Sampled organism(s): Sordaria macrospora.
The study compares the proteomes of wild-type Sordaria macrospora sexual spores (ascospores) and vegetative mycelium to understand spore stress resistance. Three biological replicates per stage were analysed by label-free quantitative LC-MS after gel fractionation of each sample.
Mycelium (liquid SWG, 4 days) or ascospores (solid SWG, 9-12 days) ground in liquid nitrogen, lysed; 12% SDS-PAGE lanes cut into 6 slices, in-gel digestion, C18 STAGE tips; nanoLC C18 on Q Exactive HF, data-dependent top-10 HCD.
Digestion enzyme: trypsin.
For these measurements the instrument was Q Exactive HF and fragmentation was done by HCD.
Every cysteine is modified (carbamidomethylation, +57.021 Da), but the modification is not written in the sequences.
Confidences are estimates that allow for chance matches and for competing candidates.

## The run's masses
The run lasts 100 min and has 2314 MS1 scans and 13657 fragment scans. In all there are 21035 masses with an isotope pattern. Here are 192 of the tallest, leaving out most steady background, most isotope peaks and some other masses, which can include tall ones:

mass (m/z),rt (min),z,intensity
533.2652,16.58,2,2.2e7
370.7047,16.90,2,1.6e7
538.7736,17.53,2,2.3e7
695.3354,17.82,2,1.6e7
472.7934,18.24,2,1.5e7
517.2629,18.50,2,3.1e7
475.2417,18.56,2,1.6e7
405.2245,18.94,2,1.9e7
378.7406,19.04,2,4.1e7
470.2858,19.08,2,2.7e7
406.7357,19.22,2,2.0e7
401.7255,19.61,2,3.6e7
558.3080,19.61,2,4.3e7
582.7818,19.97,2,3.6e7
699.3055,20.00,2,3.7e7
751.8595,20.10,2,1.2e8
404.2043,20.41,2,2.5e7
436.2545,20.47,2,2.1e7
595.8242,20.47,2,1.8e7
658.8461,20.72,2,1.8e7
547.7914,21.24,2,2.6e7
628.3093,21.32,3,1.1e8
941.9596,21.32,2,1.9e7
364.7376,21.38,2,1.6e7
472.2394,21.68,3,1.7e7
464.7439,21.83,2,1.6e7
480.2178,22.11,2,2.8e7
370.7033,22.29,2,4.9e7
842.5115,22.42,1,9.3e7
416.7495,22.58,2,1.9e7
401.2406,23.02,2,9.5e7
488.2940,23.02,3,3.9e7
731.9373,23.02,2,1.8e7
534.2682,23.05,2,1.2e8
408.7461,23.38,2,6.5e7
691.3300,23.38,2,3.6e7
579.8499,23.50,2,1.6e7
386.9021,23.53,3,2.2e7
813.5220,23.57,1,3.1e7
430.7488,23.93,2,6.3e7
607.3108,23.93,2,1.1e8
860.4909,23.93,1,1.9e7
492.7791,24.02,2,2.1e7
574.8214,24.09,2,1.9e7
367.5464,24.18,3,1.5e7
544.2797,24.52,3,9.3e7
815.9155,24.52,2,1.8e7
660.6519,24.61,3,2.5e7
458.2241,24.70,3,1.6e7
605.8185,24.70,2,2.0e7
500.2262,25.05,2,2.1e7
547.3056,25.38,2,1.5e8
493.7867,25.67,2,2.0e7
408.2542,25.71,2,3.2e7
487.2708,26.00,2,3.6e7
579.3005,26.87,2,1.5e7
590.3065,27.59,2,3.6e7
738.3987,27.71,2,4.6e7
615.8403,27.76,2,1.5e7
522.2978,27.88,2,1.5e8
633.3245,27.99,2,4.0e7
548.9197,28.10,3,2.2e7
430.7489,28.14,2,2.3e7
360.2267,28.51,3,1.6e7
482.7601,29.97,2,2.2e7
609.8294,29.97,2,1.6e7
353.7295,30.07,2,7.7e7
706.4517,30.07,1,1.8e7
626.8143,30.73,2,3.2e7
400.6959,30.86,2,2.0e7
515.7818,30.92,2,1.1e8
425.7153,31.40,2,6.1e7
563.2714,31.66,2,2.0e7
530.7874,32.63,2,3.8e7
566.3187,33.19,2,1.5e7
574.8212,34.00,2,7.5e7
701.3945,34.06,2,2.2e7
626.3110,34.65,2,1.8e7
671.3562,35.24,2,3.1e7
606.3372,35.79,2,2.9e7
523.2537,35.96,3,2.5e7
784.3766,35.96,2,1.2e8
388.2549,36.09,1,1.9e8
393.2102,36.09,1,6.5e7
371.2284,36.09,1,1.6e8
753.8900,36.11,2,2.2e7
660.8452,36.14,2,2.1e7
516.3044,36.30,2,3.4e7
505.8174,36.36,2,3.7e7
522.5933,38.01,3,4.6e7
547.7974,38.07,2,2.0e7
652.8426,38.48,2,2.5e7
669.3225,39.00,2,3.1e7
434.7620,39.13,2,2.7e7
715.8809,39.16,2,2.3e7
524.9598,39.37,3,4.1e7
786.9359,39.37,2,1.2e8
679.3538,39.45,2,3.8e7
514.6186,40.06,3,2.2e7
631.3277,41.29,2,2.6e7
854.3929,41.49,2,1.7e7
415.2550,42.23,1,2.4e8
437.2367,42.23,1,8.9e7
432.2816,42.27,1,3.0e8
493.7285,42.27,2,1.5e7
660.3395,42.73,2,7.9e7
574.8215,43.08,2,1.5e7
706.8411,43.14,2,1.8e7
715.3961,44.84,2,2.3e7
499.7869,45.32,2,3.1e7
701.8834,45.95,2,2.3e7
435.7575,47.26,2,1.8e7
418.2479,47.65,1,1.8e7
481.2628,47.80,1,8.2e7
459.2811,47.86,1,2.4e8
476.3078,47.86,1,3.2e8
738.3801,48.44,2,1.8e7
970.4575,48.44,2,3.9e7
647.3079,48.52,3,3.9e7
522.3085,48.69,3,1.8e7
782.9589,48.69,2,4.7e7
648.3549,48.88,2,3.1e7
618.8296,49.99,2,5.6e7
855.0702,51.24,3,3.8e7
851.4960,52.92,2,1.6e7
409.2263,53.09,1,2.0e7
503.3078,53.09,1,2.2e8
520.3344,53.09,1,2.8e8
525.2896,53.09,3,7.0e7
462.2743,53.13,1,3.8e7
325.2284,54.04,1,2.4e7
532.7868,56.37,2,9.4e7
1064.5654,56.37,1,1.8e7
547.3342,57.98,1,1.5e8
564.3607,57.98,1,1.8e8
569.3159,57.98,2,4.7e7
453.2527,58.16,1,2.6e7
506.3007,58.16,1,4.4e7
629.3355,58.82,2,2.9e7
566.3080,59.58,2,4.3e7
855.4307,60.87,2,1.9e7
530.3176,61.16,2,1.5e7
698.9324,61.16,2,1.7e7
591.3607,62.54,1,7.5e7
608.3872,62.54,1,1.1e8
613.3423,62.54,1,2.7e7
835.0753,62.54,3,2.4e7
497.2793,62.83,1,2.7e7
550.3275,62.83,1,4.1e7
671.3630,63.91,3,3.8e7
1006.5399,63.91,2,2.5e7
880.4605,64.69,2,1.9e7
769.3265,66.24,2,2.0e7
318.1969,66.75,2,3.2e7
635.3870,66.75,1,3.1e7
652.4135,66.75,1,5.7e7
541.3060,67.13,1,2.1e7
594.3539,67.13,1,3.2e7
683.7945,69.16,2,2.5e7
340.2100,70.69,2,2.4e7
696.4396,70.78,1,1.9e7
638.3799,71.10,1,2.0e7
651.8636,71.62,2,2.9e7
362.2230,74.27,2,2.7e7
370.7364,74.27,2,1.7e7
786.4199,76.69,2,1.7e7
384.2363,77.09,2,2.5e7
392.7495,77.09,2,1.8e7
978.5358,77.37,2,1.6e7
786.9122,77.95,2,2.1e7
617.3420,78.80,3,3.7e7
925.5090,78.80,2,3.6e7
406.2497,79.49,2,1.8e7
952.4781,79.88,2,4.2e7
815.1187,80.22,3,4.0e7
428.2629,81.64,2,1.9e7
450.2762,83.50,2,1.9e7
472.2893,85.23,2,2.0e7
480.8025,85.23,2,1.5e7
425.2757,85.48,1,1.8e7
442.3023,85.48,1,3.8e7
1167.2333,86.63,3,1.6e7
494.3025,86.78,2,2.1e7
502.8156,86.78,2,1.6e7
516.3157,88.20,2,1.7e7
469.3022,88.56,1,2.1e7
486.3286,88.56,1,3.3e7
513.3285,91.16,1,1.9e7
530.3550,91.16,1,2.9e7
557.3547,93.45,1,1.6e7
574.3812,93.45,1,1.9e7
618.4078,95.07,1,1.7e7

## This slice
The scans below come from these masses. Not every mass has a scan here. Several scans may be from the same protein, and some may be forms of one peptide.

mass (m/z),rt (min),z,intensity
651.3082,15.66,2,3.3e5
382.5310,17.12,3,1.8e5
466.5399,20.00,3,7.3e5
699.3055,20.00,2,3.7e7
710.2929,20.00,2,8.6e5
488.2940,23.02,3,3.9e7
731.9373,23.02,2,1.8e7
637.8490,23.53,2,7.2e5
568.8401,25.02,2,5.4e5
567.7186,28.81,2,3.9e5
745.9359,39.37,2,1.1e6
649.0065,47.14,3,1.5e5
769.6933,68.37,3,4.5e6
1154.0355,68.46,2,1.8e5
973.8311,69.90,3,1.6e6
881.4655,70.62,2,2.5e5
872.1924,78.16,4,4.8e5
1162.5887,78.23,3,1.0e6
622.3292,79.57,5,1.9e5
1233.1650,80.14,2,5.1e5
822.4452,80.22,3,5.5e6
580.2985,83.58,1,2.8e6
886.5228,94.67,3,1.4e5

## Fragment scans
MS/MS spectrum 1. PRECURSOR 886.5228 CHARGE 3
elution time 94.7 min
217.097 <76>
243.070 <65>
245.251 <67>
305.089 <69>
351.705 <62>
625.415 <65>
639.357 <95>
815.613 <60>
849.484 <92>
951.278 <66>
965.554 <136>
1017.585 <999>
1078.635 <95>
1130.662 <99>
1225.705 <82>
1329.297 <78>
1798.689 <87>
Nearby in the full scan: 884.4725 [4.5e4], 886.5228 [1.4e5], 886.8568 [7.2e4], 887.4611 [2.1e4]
Possible peptides:
1. LPGLLQITELFSTIIPAPIPQAPAR via the M+1 peak [fairly confident, 90%]
Source protein: Thiaminase-2/PQQC domain-containing protein (SMACR_01058, A0A8S8ZRV8)
What each peak is: [(1017.585, "y10"), (965.554, "b9"), (1130.662, "y11"), (639.357, "y6"), (1078.635, "b10"), (849.484, "y8"), (1225.705, "b11")]

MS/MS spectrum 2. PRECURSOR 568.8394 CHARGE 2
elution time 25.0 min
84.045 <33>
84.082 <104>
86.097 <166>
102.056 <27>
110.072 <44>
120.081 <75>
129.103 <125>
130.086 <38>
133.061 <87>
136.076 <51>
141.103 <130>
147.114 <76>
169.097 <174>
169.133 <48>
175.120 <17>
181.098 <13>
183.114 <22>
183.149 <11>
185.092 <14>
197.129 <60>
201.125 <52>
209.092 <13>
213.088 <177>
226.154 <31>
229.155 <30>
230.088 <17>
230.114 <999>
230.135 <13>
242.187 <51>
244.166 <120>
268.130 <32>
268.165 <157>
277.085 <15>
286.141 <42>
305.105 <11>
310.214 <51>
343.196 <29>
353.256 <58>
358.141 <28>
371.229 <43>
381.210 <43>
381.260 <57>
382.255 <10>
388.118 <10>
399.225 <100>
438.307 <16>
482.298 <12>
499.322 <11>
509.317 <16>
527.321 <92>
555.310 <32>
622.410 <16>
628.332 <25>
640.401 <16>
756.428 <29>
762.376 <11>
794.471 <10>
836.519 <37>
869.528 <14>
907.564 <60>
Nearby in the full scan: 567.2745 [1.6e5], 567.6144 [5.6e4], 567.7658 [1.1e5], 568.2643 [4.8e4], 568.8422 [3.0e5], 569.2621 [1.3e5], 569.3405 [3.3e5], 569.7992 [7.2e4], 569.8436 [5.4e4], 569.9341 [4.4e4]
Possible peptides:
1. APVIKPSTLPN [confident, 99%]
Source protein: ATP citrate synthase (acl2, A0A8S8ZNP2)
What each peak is: [(230.114, "y2"), (213.088, "y2-NH3"), (169.097, "b2"), (86.097, "L/I immonium"), (268.165, "b3"), (141.103, "a2"), (84.082, "K-NH3 immonium"), (399.225, "int. PSTL"), (133.061, "y1"), (197.129, "int. PV"), (907.564, "b9"), (242.187, "int. IK"), (310.214, "int. PVI"), (169.133, "int. PV-CO"), (286.141, "int. PST"), (268.130, "int. PST-H2O"), (226.154, "int. KP"), (756.428, "y7"), (343.196, "y3"), (628.332, "y6"), (438.307, "int. PVIK"), (185.092, "int. PS"), (794.471, "b8")]

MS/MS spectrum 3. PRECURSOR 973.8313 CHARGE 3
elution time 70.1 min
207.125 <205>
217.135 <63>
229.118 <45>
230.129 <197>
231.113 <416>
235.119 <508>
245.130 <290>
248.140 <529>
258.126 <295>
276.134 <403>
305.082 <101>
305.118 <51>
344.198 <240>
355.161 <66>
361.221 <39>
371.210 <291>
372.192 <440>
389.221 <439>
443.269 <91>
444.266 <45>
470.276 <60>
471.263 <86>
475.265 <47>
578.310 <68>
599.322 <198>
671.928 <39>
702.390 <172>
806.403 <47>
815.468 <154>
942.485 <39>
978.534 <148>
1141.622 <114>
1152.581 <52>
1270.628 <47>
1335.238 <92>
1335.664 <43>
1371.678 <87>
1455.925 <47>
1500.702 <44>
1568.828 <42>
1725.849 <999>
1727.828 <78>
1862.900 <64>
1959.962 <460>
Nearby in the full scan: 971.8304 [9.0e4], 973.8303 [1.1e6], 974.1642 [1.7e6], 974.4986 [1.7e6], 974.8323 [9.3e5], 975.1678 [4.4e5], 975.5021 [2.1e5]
Possible peptides:
1. QFLVEPFVPHPQETEYYININSVR [confident, 99%]
Source protein: ATP citrate synthase (acl2, A0A8S8ZNP2)
What each peak is: [(1725.849, "y14"), (248.140, "a2"), (235.119, "int. PH"), (1959.962, "y16"), (372.192, "b3-NH3"), (389.221, "b3"), (276.134, "b2"), (258.126, "b2-H2O"), (371.210, "b3-H2O"), (245.130, "int. PF"), (344.198, "y3-NH3"), (207.125, "int. PH-CO"), (599.322, "b5-H2O"), (702.390, "y6"), (815.468, "y7"), (978.534, "y8"), (1141.622, "y9"), (1371.678, "y11"), (471.263, "b4-NH3"), (578.310, "int. PFVPH"), (355.161, "int. PQE"), (1862.900, "y15"), (217.135, "int. PF-CO"), (470.276, "b4-H2O"), (475.265, "y4"), (1270.628, "y10"), (229.118, "int. VE"), (361.221, "y3")]

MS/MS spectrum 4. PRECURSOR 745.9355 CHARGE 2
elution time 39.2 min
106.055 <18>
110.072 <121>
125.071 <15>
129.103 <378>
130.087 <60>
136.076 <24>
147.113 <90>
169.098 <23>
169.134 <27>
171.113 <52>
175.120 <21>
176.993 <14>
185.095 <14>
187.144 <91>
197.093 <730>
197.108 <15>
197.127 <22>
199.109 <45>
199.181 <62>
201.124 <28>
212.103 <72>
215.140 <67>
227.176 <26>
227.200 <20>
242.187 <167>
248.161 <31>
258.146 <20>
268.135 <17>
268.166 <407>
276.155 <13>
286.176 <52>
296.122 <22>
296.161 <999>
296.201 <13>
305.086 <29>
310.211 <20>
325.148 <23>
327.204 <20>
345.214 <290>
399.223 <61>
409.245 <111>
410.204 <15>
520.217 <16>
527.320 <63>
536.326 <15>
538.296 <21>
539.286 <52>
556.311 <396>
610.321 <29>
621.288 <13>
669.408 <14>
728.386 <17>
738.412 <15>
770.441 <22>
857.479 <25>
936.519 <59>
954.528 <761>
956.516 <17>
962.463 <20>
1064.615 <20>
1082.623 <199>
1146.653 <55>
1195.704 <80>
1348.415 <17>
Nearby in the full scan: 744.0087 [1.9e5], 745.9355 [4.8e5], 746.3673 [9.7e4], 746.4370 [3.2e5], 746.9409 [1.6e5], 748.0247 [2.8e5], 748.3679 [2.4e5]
Possible peptides:
1. [Formyl]-APVIKPSTLPNPTK [fairly confident, 90%]
Source protein: ATP citrate synthase (acl2, A0A8S8ZNP2)
What each peak is: [(296.161, "b3"), (954.528, "y9"), (197.093, "b2"), (268.166, "a3"), (556.311, "y5"), (129.103, "y1-H2O"), (345.214, "y3"), (1082.623, "y10"), (242.187, "int. IK"), (409.245, "b4"), (187.144, "int. TL-CO"), (147.113, "y1"), (1195.704, "y11"), (212.103, "int. PN"), (215.140, "int. TL"), (399.223, "int. PSTL"), (130.087, "y1-NH3"), (936.519, "y9-H2O"), (1146.653, "b11"), (171.113, "int. PT-CO"), (539.286, "y5-NH3"), (199.109, "int. PT"), (248.161, "y2"), (610.321, "int. PSTLPN"), (169.134, "int. PV-CO"), (857.479, "y8"), (169.098, "a2"), (197.127, "int. PV"), (770.441, "y7"), (538.296, "y5-H2O"), (310.211, "int. PVI"), (1064.615, "y10-H2O"), (327.204, "y3-H2O"), (410.204, "int. PNPT")]

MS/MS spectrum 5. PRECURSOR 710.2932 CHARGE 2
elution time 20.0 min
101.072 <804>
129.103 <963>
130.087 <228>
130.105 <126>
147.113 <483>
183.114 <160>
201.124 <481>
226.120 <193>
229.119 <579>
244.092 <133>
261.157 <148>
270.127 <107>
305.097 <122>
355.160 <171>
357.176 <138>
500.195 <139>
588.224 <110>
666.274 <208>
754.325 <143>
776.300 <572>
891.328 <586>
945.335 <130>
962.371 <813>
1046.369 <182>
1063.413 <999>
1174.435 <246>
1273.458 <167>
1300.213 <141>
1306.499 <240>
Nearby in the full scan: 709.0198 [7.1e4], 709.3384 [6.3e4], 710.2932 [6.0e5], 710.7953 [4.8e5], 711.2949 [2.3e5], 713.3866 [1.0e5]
Possible peptides:
1. LDQTADFECGNK and a sodium ion in place of a proton (+21.982 Da), position not fixed by the fragments [fairly confident, 90%]
Source protein: ATP citrate synthase (acl2, A0A8S8ZNP2)
What each peak is: [(1063.413, "y9"), (129.103, "y1-H2O"), (962.371, "y8"), (101.072, "Q immonium"), (891.328, "y7"), (229.119, "b2"), (147.113, "y1"), (201.124, "a2"), (1174.435, "y10-NH3"), (1306.499, "y11"), (130.087, "y1-NH3"), (666.274, "b6"), (261.157, "y2"), (754.325, "y6"), (357.176, "b3"), (244.092, "int. DQ"), (945.335, "y8-NH3"), (130.105, "y1-H2O M+1")]

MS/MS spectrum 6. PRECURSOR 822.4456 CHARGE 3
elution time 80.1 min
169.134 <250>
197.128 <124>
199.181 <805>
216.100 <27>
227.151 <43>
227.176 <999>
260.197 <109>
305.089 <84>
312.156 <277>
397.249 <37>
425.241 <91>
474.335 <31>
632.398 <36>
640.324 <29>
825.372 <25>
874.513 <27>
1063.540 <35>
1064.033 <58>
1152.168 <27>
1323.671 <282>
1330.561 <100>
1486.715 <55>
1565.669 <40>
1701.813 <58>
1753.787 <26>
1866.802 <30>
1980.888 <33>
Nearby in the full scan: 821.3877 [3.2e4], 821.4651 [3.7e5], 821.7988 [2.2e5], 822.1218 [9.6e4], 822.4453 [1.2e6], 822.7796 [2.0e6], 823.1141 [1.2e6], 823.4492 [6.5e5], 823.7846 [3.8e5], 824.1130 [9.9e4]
Possible peptides:
1. ILIPVDLSQYPSNEELASTLLK with a sodium ion in place of a proton (+21.982 Da); the site is not settled [tentative, 40%]
Source protein: ATP citrate synthase (acl2, A0A8S8ZNP2), if the peptide is right
What each peak is: [(227.176, "b2"), (199.181, "a2"), (1323.671, "y12"), (312.156, "int. PVD"), (169.134, "int. PV-CO"), (197.128, "int. PV"), (260.197, "y2"), (425.241, "int. IPVD"), (1701.813, "y15"), (1064.033, "y19++ M+1"), (1486.715, "y13"), (632.398, "y6"), (1063.540, "y19++"), (474.335, "y4"), (874.513, "y8"), (216.100, "int. SQ")]

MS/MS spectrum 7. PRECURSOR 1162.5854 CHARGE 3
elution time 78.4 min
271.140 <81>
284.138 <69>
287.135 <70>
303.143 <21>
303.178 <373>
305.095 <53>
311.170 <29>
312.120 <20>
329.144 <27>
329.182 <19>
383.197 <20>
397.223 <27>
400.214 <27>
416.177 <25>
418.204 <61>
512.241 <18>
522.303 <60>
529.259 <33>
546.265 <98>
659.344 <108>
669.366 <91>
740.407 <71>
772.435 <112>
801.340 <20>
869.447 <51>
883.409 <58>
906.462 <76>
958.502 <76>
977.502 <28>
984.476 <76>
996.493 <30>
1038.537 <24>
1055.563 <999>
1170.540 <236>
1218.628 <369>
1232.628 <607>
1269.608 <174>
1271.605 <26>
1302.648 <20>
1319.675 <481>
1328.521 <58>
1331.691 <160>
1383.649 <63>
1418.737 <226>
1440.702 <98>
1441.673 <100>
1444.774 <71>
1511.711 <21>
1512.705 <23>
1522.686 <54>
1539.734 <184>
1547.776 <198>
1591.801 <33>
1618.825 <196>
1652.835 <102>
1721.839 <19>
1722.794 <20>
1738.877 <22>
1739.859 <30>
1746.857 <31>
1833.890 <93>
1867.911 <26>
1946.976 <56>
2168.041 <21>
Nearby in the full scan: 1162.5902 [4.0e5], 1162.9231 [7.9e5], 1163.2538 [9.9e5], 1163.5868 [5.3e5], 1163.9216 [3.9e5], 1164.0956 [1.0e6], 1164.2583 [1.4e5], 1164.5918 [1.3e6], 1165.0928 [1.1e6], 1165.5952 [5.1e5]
Possible peptides:
1. LASLHFAEDADVNGVLSQAEVTYPWLLQDGAR [confident, 99%]
Source protein: ATP citrate synthase (acl2, A0A8S8ZNP2)
What each peak is: [(1055.563, "y9"), (1319.675, "y11"), (303.178, "y3"), (1218.628, "y10"), (1170.540, "b11"), (1418.737, "y12"), (1547.776, "y13"), (1618.825, "y14"), (1539.734, "b15"), (1269.608, "b12"), (772.435, "y7"), (659.344, "y6"), (1652.835, "b16"), (546.265, "y5"), (1440.702, "b14"), (1833.890, "y16"), (669.366, "b6"), (271.140, "int. VNG"), (984.476, "b9"), (958.502, "y8"), (740.407, "b7"), (287.135, "int. SQA"), (284.138, "int. PW"), (1383.649, "b13"), (418.204, "y4"), (522.303, "b5"), (1946.976, "y17"), (869.447, "b8"), (1746.857, "y15"), (1739.859, "b17"), (311.170, "int. LSQ-H2O"), (397.223, "int. PWL"), (329.144, "int. DVN"), (1867.911, "b18"), (416.177, "int. SQAE"), (1038.537, "y9-NH3"), (1302.648, "y11-NH3"), (1721.839, "b17-H2O"), (329.182, "int. LSQ")]

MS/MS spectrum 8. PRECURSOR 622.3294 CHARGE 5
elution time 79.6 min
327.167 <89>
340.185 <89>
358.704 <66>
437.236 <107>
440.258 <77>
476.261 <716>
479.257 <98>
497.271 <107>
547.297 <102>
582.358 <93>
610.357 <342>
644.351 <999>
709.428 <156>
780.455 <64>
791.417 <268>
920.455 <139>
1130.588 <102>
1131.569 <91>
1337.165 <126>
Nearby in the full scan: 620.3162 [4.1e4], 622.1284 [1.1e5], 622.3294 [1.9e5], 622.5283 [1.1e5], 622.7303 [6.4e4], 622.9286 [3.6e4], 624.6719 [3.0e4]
Possible peptides:
1. SPAALGIVAQSSNGGVNIDAGPPIEFPAPFGR via the M+1 peak [leaning, 70%]
2. SPAALGIVAQSSN[Deamidated]GGVNIDAGPPIEFPAPFGR [doubtful, 15%]
The 1 Da shift has two readings: isotope or deamidation.
Source protein: ATP citrate synthase (acl2, A0A8S8ZNP2)
What each peak is under the best match: [(644.351, "y6"), (476.261, "y4"), (610.357, "b7"), (791.417, "y7"), (709.428, "b8"), (920.455, "y8"), (437.236, "int. PPIE"), (497.271, "b6"), (1130.588, "y10"), (547.297, "y5"), (479.257, "b6-H2O"), (582.358, "a7"), (340.185, "int. PIE"), (327.167, "b4"), (440.258, "b5"), (780.455, "b9")]

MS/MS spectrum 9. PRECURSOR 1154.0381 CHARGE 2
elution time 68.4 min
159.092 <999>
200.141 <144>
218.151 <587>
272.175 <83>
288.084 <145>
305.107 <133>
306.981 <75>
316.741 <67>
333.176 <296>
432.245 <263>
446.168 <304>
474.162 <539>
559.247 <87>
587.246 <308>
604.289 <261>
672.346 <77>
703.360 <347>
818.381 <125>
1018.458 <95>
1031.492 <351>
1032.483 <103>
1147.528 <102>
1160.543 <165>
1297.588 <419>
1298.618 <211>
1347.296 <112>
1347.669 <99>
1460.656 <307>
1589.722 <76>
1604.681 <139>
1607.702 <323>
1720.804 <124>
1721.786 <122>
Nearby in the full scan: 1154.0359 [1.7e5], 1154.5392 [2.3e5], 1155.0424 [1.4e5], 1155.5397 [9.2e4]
Possible peptides:
1. DGDWILFYHEGGVDVGDVDAK [confident, 99%]
Source protein: ATP citrate synthase (acl2, A0A8S8ZNP2)
What each peak is: [(159.092, "W immonium"), (218.151, "y2"), (474.162, "b4"), (1297.588, "y13"), (1031.492, "y11"), (703.360, "y7"), (1607.702, "y15"), (587.246, "b5"), (1460.656, "y14"), (446.168, "a4"), (333.176, "y3"), (432.245, "y4"), (604.289, "y6"), (1160.543, "y12"), (288.084, "b3"), (200.141, "y2-H2O"), (1604.681, "b14"), (818.381, "y8"), (1720.804, "y16"), (1147.528, "b9"), (559.247, "a5"), (1589.722, "y15-H2O")]

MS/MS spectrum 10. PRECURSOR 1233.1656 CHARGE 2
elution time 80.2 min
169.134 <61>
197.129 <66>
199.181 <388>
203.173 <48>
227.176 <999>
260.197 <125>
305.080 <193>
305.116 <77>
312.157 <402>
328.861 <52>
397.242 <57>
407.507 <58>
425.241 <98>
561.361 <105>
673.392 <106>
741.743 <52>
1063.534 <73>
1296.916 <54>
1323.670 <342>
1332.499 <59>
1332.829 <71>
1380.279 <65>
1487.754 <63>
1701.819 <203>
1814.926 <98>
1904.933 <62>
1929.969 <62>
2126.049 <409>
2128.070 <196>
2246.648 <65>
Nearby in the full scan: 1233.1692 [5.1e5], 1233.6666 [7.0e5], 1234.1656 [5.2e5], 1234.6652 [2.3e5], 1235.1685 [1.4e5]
Possible peptides:
1. ILIPVDLSQYPSNEELASTLLK and a sodium ion in place of a proton (+21.982 Da), position not fixed by the fragments [tentative, 40%]
Source protein: ATP citrate synthase (acl2, A0A8S8ZNP2), if the peptide is right
What each peak is: [(227.176, "b2"), (2126.049, "y19"), (312.157, "int. PVD"), (199.181, "a2"), (1323.670, "y12"), (1701.819, "y15"), (260.197, "y2"), (561.361, "y5"), (1814.926, "y16"), (425.241, "int. IPVD"), (1063.534, "y19++"), (197.129, "int. PV"), (1904.933, "b17"), (1929.969, "y17"), (169.134, "int. PV-CO")]

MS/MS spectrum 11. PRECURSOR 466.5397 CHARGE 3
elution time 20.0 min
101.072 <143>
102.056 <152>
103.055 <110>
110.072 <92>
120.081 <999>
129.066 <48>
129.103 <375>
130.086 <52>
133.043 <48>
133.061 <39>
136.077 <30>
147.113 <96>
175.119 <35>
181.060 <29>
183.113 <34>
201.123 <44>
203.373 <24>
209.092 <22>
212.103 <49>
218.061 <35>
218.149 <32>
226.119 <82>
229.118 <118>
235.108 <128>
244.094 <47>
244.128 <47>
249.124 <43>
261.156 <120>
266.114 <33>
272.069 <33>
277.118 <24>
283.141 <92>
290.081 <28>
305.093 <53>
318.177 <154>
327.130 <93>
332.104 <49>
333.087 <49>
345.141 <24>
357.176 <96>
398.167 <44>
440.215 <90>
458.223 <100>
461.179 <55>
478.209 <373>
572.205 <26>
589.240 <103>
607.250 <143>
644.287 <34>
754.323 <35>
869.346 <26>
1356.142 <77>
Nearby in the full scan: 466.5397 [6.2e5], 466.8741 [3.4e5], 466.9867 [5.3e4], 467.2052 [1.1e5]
Relative to scan 5, this peptide measures about 21.97 Da lighter. Recurring here: scan 5's b2, b3, y1, y2 and y6. Shifted by that mass: that scan's b6 to 644.287, y7 to 869.346.
Possible peptides:
1. LDQTADFECGNK [confident, 99%]
Source protein: ATP citrate synthase (acl2, A0A8S8ZNP2)
What each peak is: [(120.081, "F immonium"), (129.103, "y1-H2O"), (478.209, "y4"), (318.177, "y3"), (102.056, "E immonium"), (607.250, "y5"), (101.072, "Q immonium"), (261.156, "y2"), (229.118, "b2"), (589.240, "y5-H2O"), (458.223, "b4"), (357.176, "b3"), (147.113, "y1"), (327.130, "int. DQT-H2O"), (440.215, "b4-H2O"), (461.179, "y4-NH3"), (130.086, "y1-NH3"), (332.104, "int. CGN"), (133.043, "C(cam) immonium"), (244.128, "y2-NH3"), (244.094, "int. DQ"), (201.123, "a2"), (249.124, "int. FE-CO"), (754.323, "y6"), (218.061, "int. CG"), (644.287, "b6"), (272.069, "int. EC-H2O"), (290.081, "int. EC"), (869.346, "y7"), (277.118, "int. FE"), (345.141, "int. DQT")]

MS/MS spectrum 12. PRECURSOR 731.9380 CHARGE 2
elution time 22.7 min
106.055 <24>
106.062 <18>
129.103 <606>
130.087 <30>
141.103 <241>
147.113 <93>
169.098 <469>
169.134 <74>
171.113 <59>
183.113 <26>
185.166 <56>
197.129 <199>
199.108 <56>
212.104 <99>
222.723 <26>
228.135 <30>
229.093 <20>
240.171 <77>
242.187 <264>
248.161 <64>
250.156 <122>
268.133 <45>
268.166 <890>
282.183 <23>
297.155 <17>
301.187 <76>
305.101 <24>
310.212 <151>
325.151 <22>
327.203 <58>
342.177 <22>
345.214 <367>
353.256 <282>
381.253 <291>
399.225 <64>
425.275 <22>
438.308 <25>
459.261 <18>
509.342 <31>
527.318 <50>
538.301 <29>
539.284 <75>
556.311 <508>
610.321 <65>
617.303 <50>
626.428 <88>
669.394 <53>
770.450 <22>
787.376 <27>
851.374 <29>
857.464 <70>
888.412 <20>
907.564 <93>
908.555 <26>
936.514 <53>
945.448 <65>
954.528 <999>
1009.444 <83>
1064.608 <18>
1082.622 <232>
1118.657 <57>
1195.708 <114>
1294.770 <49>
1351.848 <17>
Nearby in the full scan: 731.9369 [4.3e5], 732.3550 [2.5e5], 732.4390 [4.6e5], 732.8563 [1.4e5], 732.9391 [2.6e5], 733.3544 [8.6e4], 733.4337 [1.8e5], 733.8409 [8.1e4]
Against scan 4, this peptide measures about 28.00 Da lighter. Recurring here: that scan's y1, y2, y3, y5, y7, y9, y10 and y11. Shifted by that mass: scan 4's b2 to 169.098, b3 to 268.166, b4 to 381.253, b11 to 1118.657.
Possible peptides:
1. APVIKPSTLPNPTK [confident, 99%]
Source protein: ATP citrate synthase (acl2, A0A8S8ZNP2)
What each peak is: [(954.528, "y9"), (268.166, "b3"), (129.103, "y1-H2O"), (556.311, "y5"), (169.098, "b2"), (345.214, "y3"), (381.253, "b4"), (353.256, "a4"), (242.187, "int. IK"), (141.103, "a2"), (1082.622, "y10"), (197.129, "int. PV"), (310.212, "int. PVI"), (250.156, "b3-H2O"), (1195.708, "y11"), (212.104, "int. PN"), (147.113, "y1"), (907.564, "b9"), (240.171, "a3"), (539.284, "y5-NH3"), (169.134, "int. PV-CO"), (610.321, "int. PSTLPN"), (248.161, "y2"), (399.225, "int. PSTL"), (171.113, "int. PT-CO"), (327.203, "y3-H2O"), (1118.657, "b11"), (199.108, "int. PT"), (936.514, "y9-H2O"), (669.394, "y6"), (1294.770, "y12"), (509.342, "b5"), (130.087, "y1-NH3"), (538.301, "y5-H2O"), (438.308, "int. PVIK"), (770.450, "y7"), (1064.608, "y10-H2O"), (459.261, "y4")]

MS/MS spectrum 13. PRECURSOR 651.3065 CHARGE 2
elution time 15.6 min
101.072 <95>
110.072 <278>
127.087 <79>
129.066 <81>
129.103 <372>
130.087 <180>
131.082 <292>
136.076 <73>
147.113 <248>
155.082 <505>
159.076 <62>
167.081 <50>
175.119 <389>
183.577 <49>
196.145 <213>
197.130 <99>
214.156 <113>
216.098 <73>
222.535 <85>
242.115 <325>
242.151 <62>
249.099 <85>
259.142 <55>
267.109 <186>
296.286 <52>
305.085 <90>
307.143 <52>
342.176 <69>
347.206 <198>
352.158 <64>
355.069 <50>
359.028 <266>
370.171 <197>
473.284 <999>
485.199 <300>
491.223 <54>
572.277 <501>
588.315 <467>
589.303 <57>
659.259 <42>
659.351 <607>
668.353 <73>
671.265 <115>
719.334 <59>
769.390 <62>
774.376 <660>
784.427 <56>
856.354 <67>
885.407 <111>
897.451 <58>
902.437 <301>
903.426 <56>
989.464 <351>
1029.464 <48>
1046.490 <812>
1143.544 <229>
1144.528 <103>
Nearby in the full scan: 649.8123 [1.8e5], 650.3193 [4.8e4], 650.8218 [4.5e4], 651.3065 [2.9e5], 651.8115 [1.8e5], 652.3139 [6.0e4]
Possible peptides:
1. SAPGSQDADGGALR [confident, 99%]
Source protein: Thiaminase-2/PQQC domain-containing protein (SMACR_01058, A0A8S8ZRV8)
What each peak is: [(473.284, "y5"), (1046.490, "y11"), (774.376, "y8"), (659.351, "y7"), (155.082, "int. PG"), (572.277, "y12++"), (588.315, "y6"), (175.119, "y1"), (989.464, "y10"), (242.115, "int. PGS"), (902.437, "y9"), (485.199, "int. PGSQD"), (131.082, "a2"), (1143.544, "y12"), (370.171, "int. PGSQ"), (885.407, "y9-NH3"), (101.072, "Q immonium"), (129.066, "int. GA"), (127.087, "int. PG-CO"), (216.098, "int. SQ"), (242.151, "int. GAL"), (159.076, "b2"), (1029.464, "y11-NH3")]

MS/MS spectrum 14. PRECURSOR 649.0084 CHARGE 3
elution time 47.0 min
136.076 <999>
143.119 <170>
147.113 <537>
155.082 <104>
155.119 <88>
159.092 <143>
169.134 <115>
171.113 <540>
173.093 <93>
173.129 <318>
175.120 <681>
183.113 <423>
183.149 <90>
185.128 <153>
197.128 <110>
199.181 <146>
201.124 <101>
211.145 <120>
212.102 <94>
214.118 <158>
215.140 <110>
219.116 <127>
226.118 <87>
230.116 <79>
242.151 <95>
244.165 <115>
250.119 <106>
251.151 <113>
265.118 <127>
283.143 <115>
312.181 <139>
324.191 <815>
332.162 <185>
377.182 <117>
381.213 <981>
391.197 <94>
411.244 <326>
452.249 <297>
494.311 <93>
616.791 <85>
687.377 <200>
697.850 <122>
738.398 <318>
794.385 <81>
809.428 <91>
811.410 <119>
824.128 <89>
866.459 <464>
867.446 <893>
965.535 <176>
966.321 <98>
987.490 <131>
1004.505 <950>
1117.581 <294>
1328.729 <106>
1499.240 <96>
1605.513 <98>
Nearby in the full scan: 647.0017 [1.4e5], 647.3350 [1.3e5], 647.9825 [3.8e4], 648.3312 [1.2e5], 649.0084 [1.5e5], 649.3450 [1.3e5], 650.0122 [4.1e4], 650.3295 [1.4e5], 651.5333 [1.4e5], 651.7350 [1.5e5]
Possible peptides:
1. [Gln->pyro-Glu]-QVLGAVNYLHENNVVHR [confident, 99%]
Source protein: calcium/calmodulin-dependent protein kinase (SMACR_04619, A0A8S9A796)
What each peak is: [(136.076, "Y immonium"), (381.213, "b4"), (1004.505, "y8"), (867.446, "y7"), (324.191, "b3"), (175.120, "y1"), (171.113, "int. LG"), (183.113, "a2"), (411.244, "y3"), (738.398, "y6"), (452.249, "b5"), (1117.581, "y9"), (143.119, "int. LG-CO"), (214.118, "int. VN"), (312.181, "y2"), (987.490, "y8-NH3"), (697.850, "y11++"), (811.410, "y14++"), (377.182, "int. VNY"), (251.151, "int. LH"), (242.151, "int. LGA"), (391.197, "int. NYL")]

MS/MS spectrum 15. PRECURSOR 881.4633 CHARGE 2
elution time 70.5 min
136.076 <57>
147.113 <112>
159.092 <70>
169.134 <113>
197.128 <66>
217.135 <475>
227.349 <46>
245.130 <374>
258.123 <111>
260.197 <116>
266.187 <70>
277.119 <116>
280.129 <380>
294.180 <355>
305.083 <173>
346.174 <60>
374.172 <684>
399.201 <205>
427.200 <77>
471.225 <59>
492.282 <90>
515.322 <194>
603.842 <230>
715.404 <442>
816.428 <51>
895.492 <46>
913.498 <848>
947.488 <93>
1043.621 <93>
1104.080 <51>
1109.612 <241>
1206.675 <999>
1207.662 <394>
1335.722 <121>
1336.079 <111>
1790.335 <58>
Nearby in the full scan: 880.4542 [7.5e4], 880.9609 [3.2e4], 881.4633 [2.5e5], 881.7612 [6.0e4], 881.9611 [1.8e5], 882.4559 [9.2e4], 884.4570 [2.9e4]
Possible peptides:
1. [Gln->pyro-Glu]-QAPFEPPVPTPQTELK [confident, 99%]
Source protein: Thiaminase-2/PQQC domain-containing protein (SMACR_01058, A0A8S8ZRV8)
What each peak is: [(1206.675, "y11"), (913.498, "y8"), (374.172, "int. PFE"), (217.135, "int. PF-CO"), (715.404, "y6"), (280.129, "b3"), (245.130, "int. PF"), (294.180, "int. PPV"), (1109.612, "y10"), (603.842, "y11++"), (399.201, "a4"), (1335.722, "y12"), (277.119, "int. FE"), (260.197, "y2"), (169.134, "int. PV-CO"), (147.113, "y1"), (492.282, "int. PPVPT"), (427.200, "b4"), (197.128, "int. PV"), (471.225, "int. PFEP"), (895.492, "y8-H2O")]

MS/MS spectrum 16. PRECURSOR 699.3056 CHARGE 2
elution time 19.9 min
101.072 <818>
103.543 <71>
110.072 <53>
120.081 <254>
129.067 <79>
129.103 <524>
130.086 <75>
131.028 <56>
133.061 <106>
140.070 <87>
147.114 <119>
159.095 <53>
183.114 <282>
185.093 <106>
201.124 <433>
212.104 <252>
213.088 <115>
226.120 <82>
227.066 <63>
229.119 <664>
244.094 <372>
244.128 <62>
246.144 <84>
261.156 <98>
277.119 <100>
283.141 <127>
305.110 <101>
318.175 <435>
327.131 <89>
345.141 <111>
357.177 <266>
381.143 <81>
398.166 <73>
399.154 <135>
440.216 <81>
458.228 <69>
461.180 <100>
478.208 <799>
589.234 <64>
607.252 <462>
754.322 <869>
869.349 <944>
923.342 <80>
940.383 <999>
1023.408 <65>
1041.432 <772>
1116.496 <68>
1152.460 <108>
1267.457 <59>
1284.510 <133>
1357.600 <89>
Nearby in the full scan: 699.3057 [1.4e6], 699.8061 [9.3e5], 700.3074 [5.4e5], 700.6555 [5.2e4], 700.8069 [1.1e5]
Same neutral mass as scan 11, in a different charge state and at about the same time. Recurring here: scan 11's b4, y1, y2, y3, y4, y5, y6 and y7.
Possible peptides:
1. LDQTADFECGNK [confident, 99%]
Source protein: ATP citrate synthase (acl2, A0A8S8ZNP2)
What each peak is: [(940.383, "y8"), (869.349, "y7"), (754.322, "y6"), (101.072, "Q immonium"), (478.208, "y4"), (1041.432, "y9"), (229.119, "b2"), (129.103, "y1-H2O"), (607.252, "y5"), (318.175, "y3"), (201.124, "a2"), (244.094, "int. DQ"), (357.177, "b3"), (120.081, "F immonium"), (1284.510, "y11"), (147.114, "y1"), (345.141, "int. DQT"), (1152.460, "y10-NH3"), (461.180, "y4-NH3"), (277.119, "int. FE"), (261.156, "y2"), (327.131, "int. DQT-H2O"), (440.216, "b4-H2O"), (130.086, "y1-NH3"), (458.228, "b4"), (589.234, "y5-H2O"), (244.128, "y2-NH3")]

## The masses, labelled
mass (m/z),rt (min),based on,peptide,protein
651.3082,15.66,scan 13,SAPGSQDADGGALR,Thiaminase-2/PQQC domain-containing protein (A0A8S8ZRV8)
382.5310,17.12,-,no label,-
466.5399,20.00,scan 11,LDQTADFECGNK,acl2
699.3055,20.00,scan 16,LDQTADFECGNK,acl2
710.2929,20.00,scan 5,"LDQTADFECGNK plus a sodium ion in place of a proton (+21.982 Da), site not determined",acl2
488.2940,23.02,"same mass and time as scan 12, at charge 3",APVIKPSTLPNPTK,acl2
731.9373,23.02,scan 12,APVIKPSTLPNPTK,acl2
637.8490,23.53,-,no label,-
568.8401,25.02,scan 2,APVIKPSTLPN,acl2
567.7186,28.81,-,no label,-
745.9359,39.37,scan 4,[Formyl]-APVIKPSTLPNPTK,acl2
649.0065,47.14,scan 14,[Gln->pyro-Glu]-QVLGAVNYLHENNVVHR,calcium/calmodulin-dependent protein kinase (A0A8S9A796)
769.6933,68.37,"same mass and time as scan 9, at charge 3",DGDWILFYHEGGVDVGDVDAK,acl2
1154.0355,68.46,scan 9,DGDWILFYHEGGVDVGDVDAK,acl2
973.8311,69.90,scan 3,QFLVEPFVPHPQETEYYININSVR,acl2
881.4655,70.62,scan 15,[Gln->pyro-Glu]-QAPFEPPVPTPQTELK,Thiaminase-2/PQQC domain-containing protein (A0A8S8ZRV8)
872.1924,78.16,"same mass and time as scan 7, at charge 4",LASLHFAEDADVNGVLSQAEVTYPWLLQDGAR,acl2
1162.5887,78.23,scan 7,LASLHFAEDADVNGVLSQAEVTYPWLLQDGAR,acl2
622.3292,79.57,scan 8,SPAALGIVAQSSNGGVNIDAGPPIEFPAPFGR via the M+1 peak (uncertain),acl2
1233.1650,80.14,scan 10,"ILIPVDLSQYPSNEELASTLLK plus a sodium ion in place of a proton (+21.982 Da), site not determined (only a guess)","acl2, if the peptide is right"
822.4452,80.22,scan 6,ILIPVDLSQYPSNEELASTLLK with a sodium ion in place of a proton (+21.982 Da) (unlocalised) (only a guess),"acl2, if the peptide is right"
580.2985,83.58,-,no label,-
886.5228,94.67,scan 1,LPGLLQITELFSTIIPAPIPQAPAR via the M+1 peak,Thiaminase-2/PQQC domain-containing protein (A0A8S8ZRV8)

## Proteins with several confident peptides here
- Scans 1, 13 and 15: 3 peptides of Thiaminase-2/PQQC domain-containing protein (SMACR_01058, A0A8S8ZRV8). These scans cover residues 16-31, 194-218 and 383-396 of its 466 residues.
- Scans 2, 3, 4, 5, 7, 8, 9, 11, 12 and 16: 7 peptides of ATP citrate synthase (acl2, A0A8S8ZNP2). These scans cover residues 22-35, 42-73, 123-167, 248-259 and 265-296 of its 487 residues. Scans 6 and 10 may belong here too.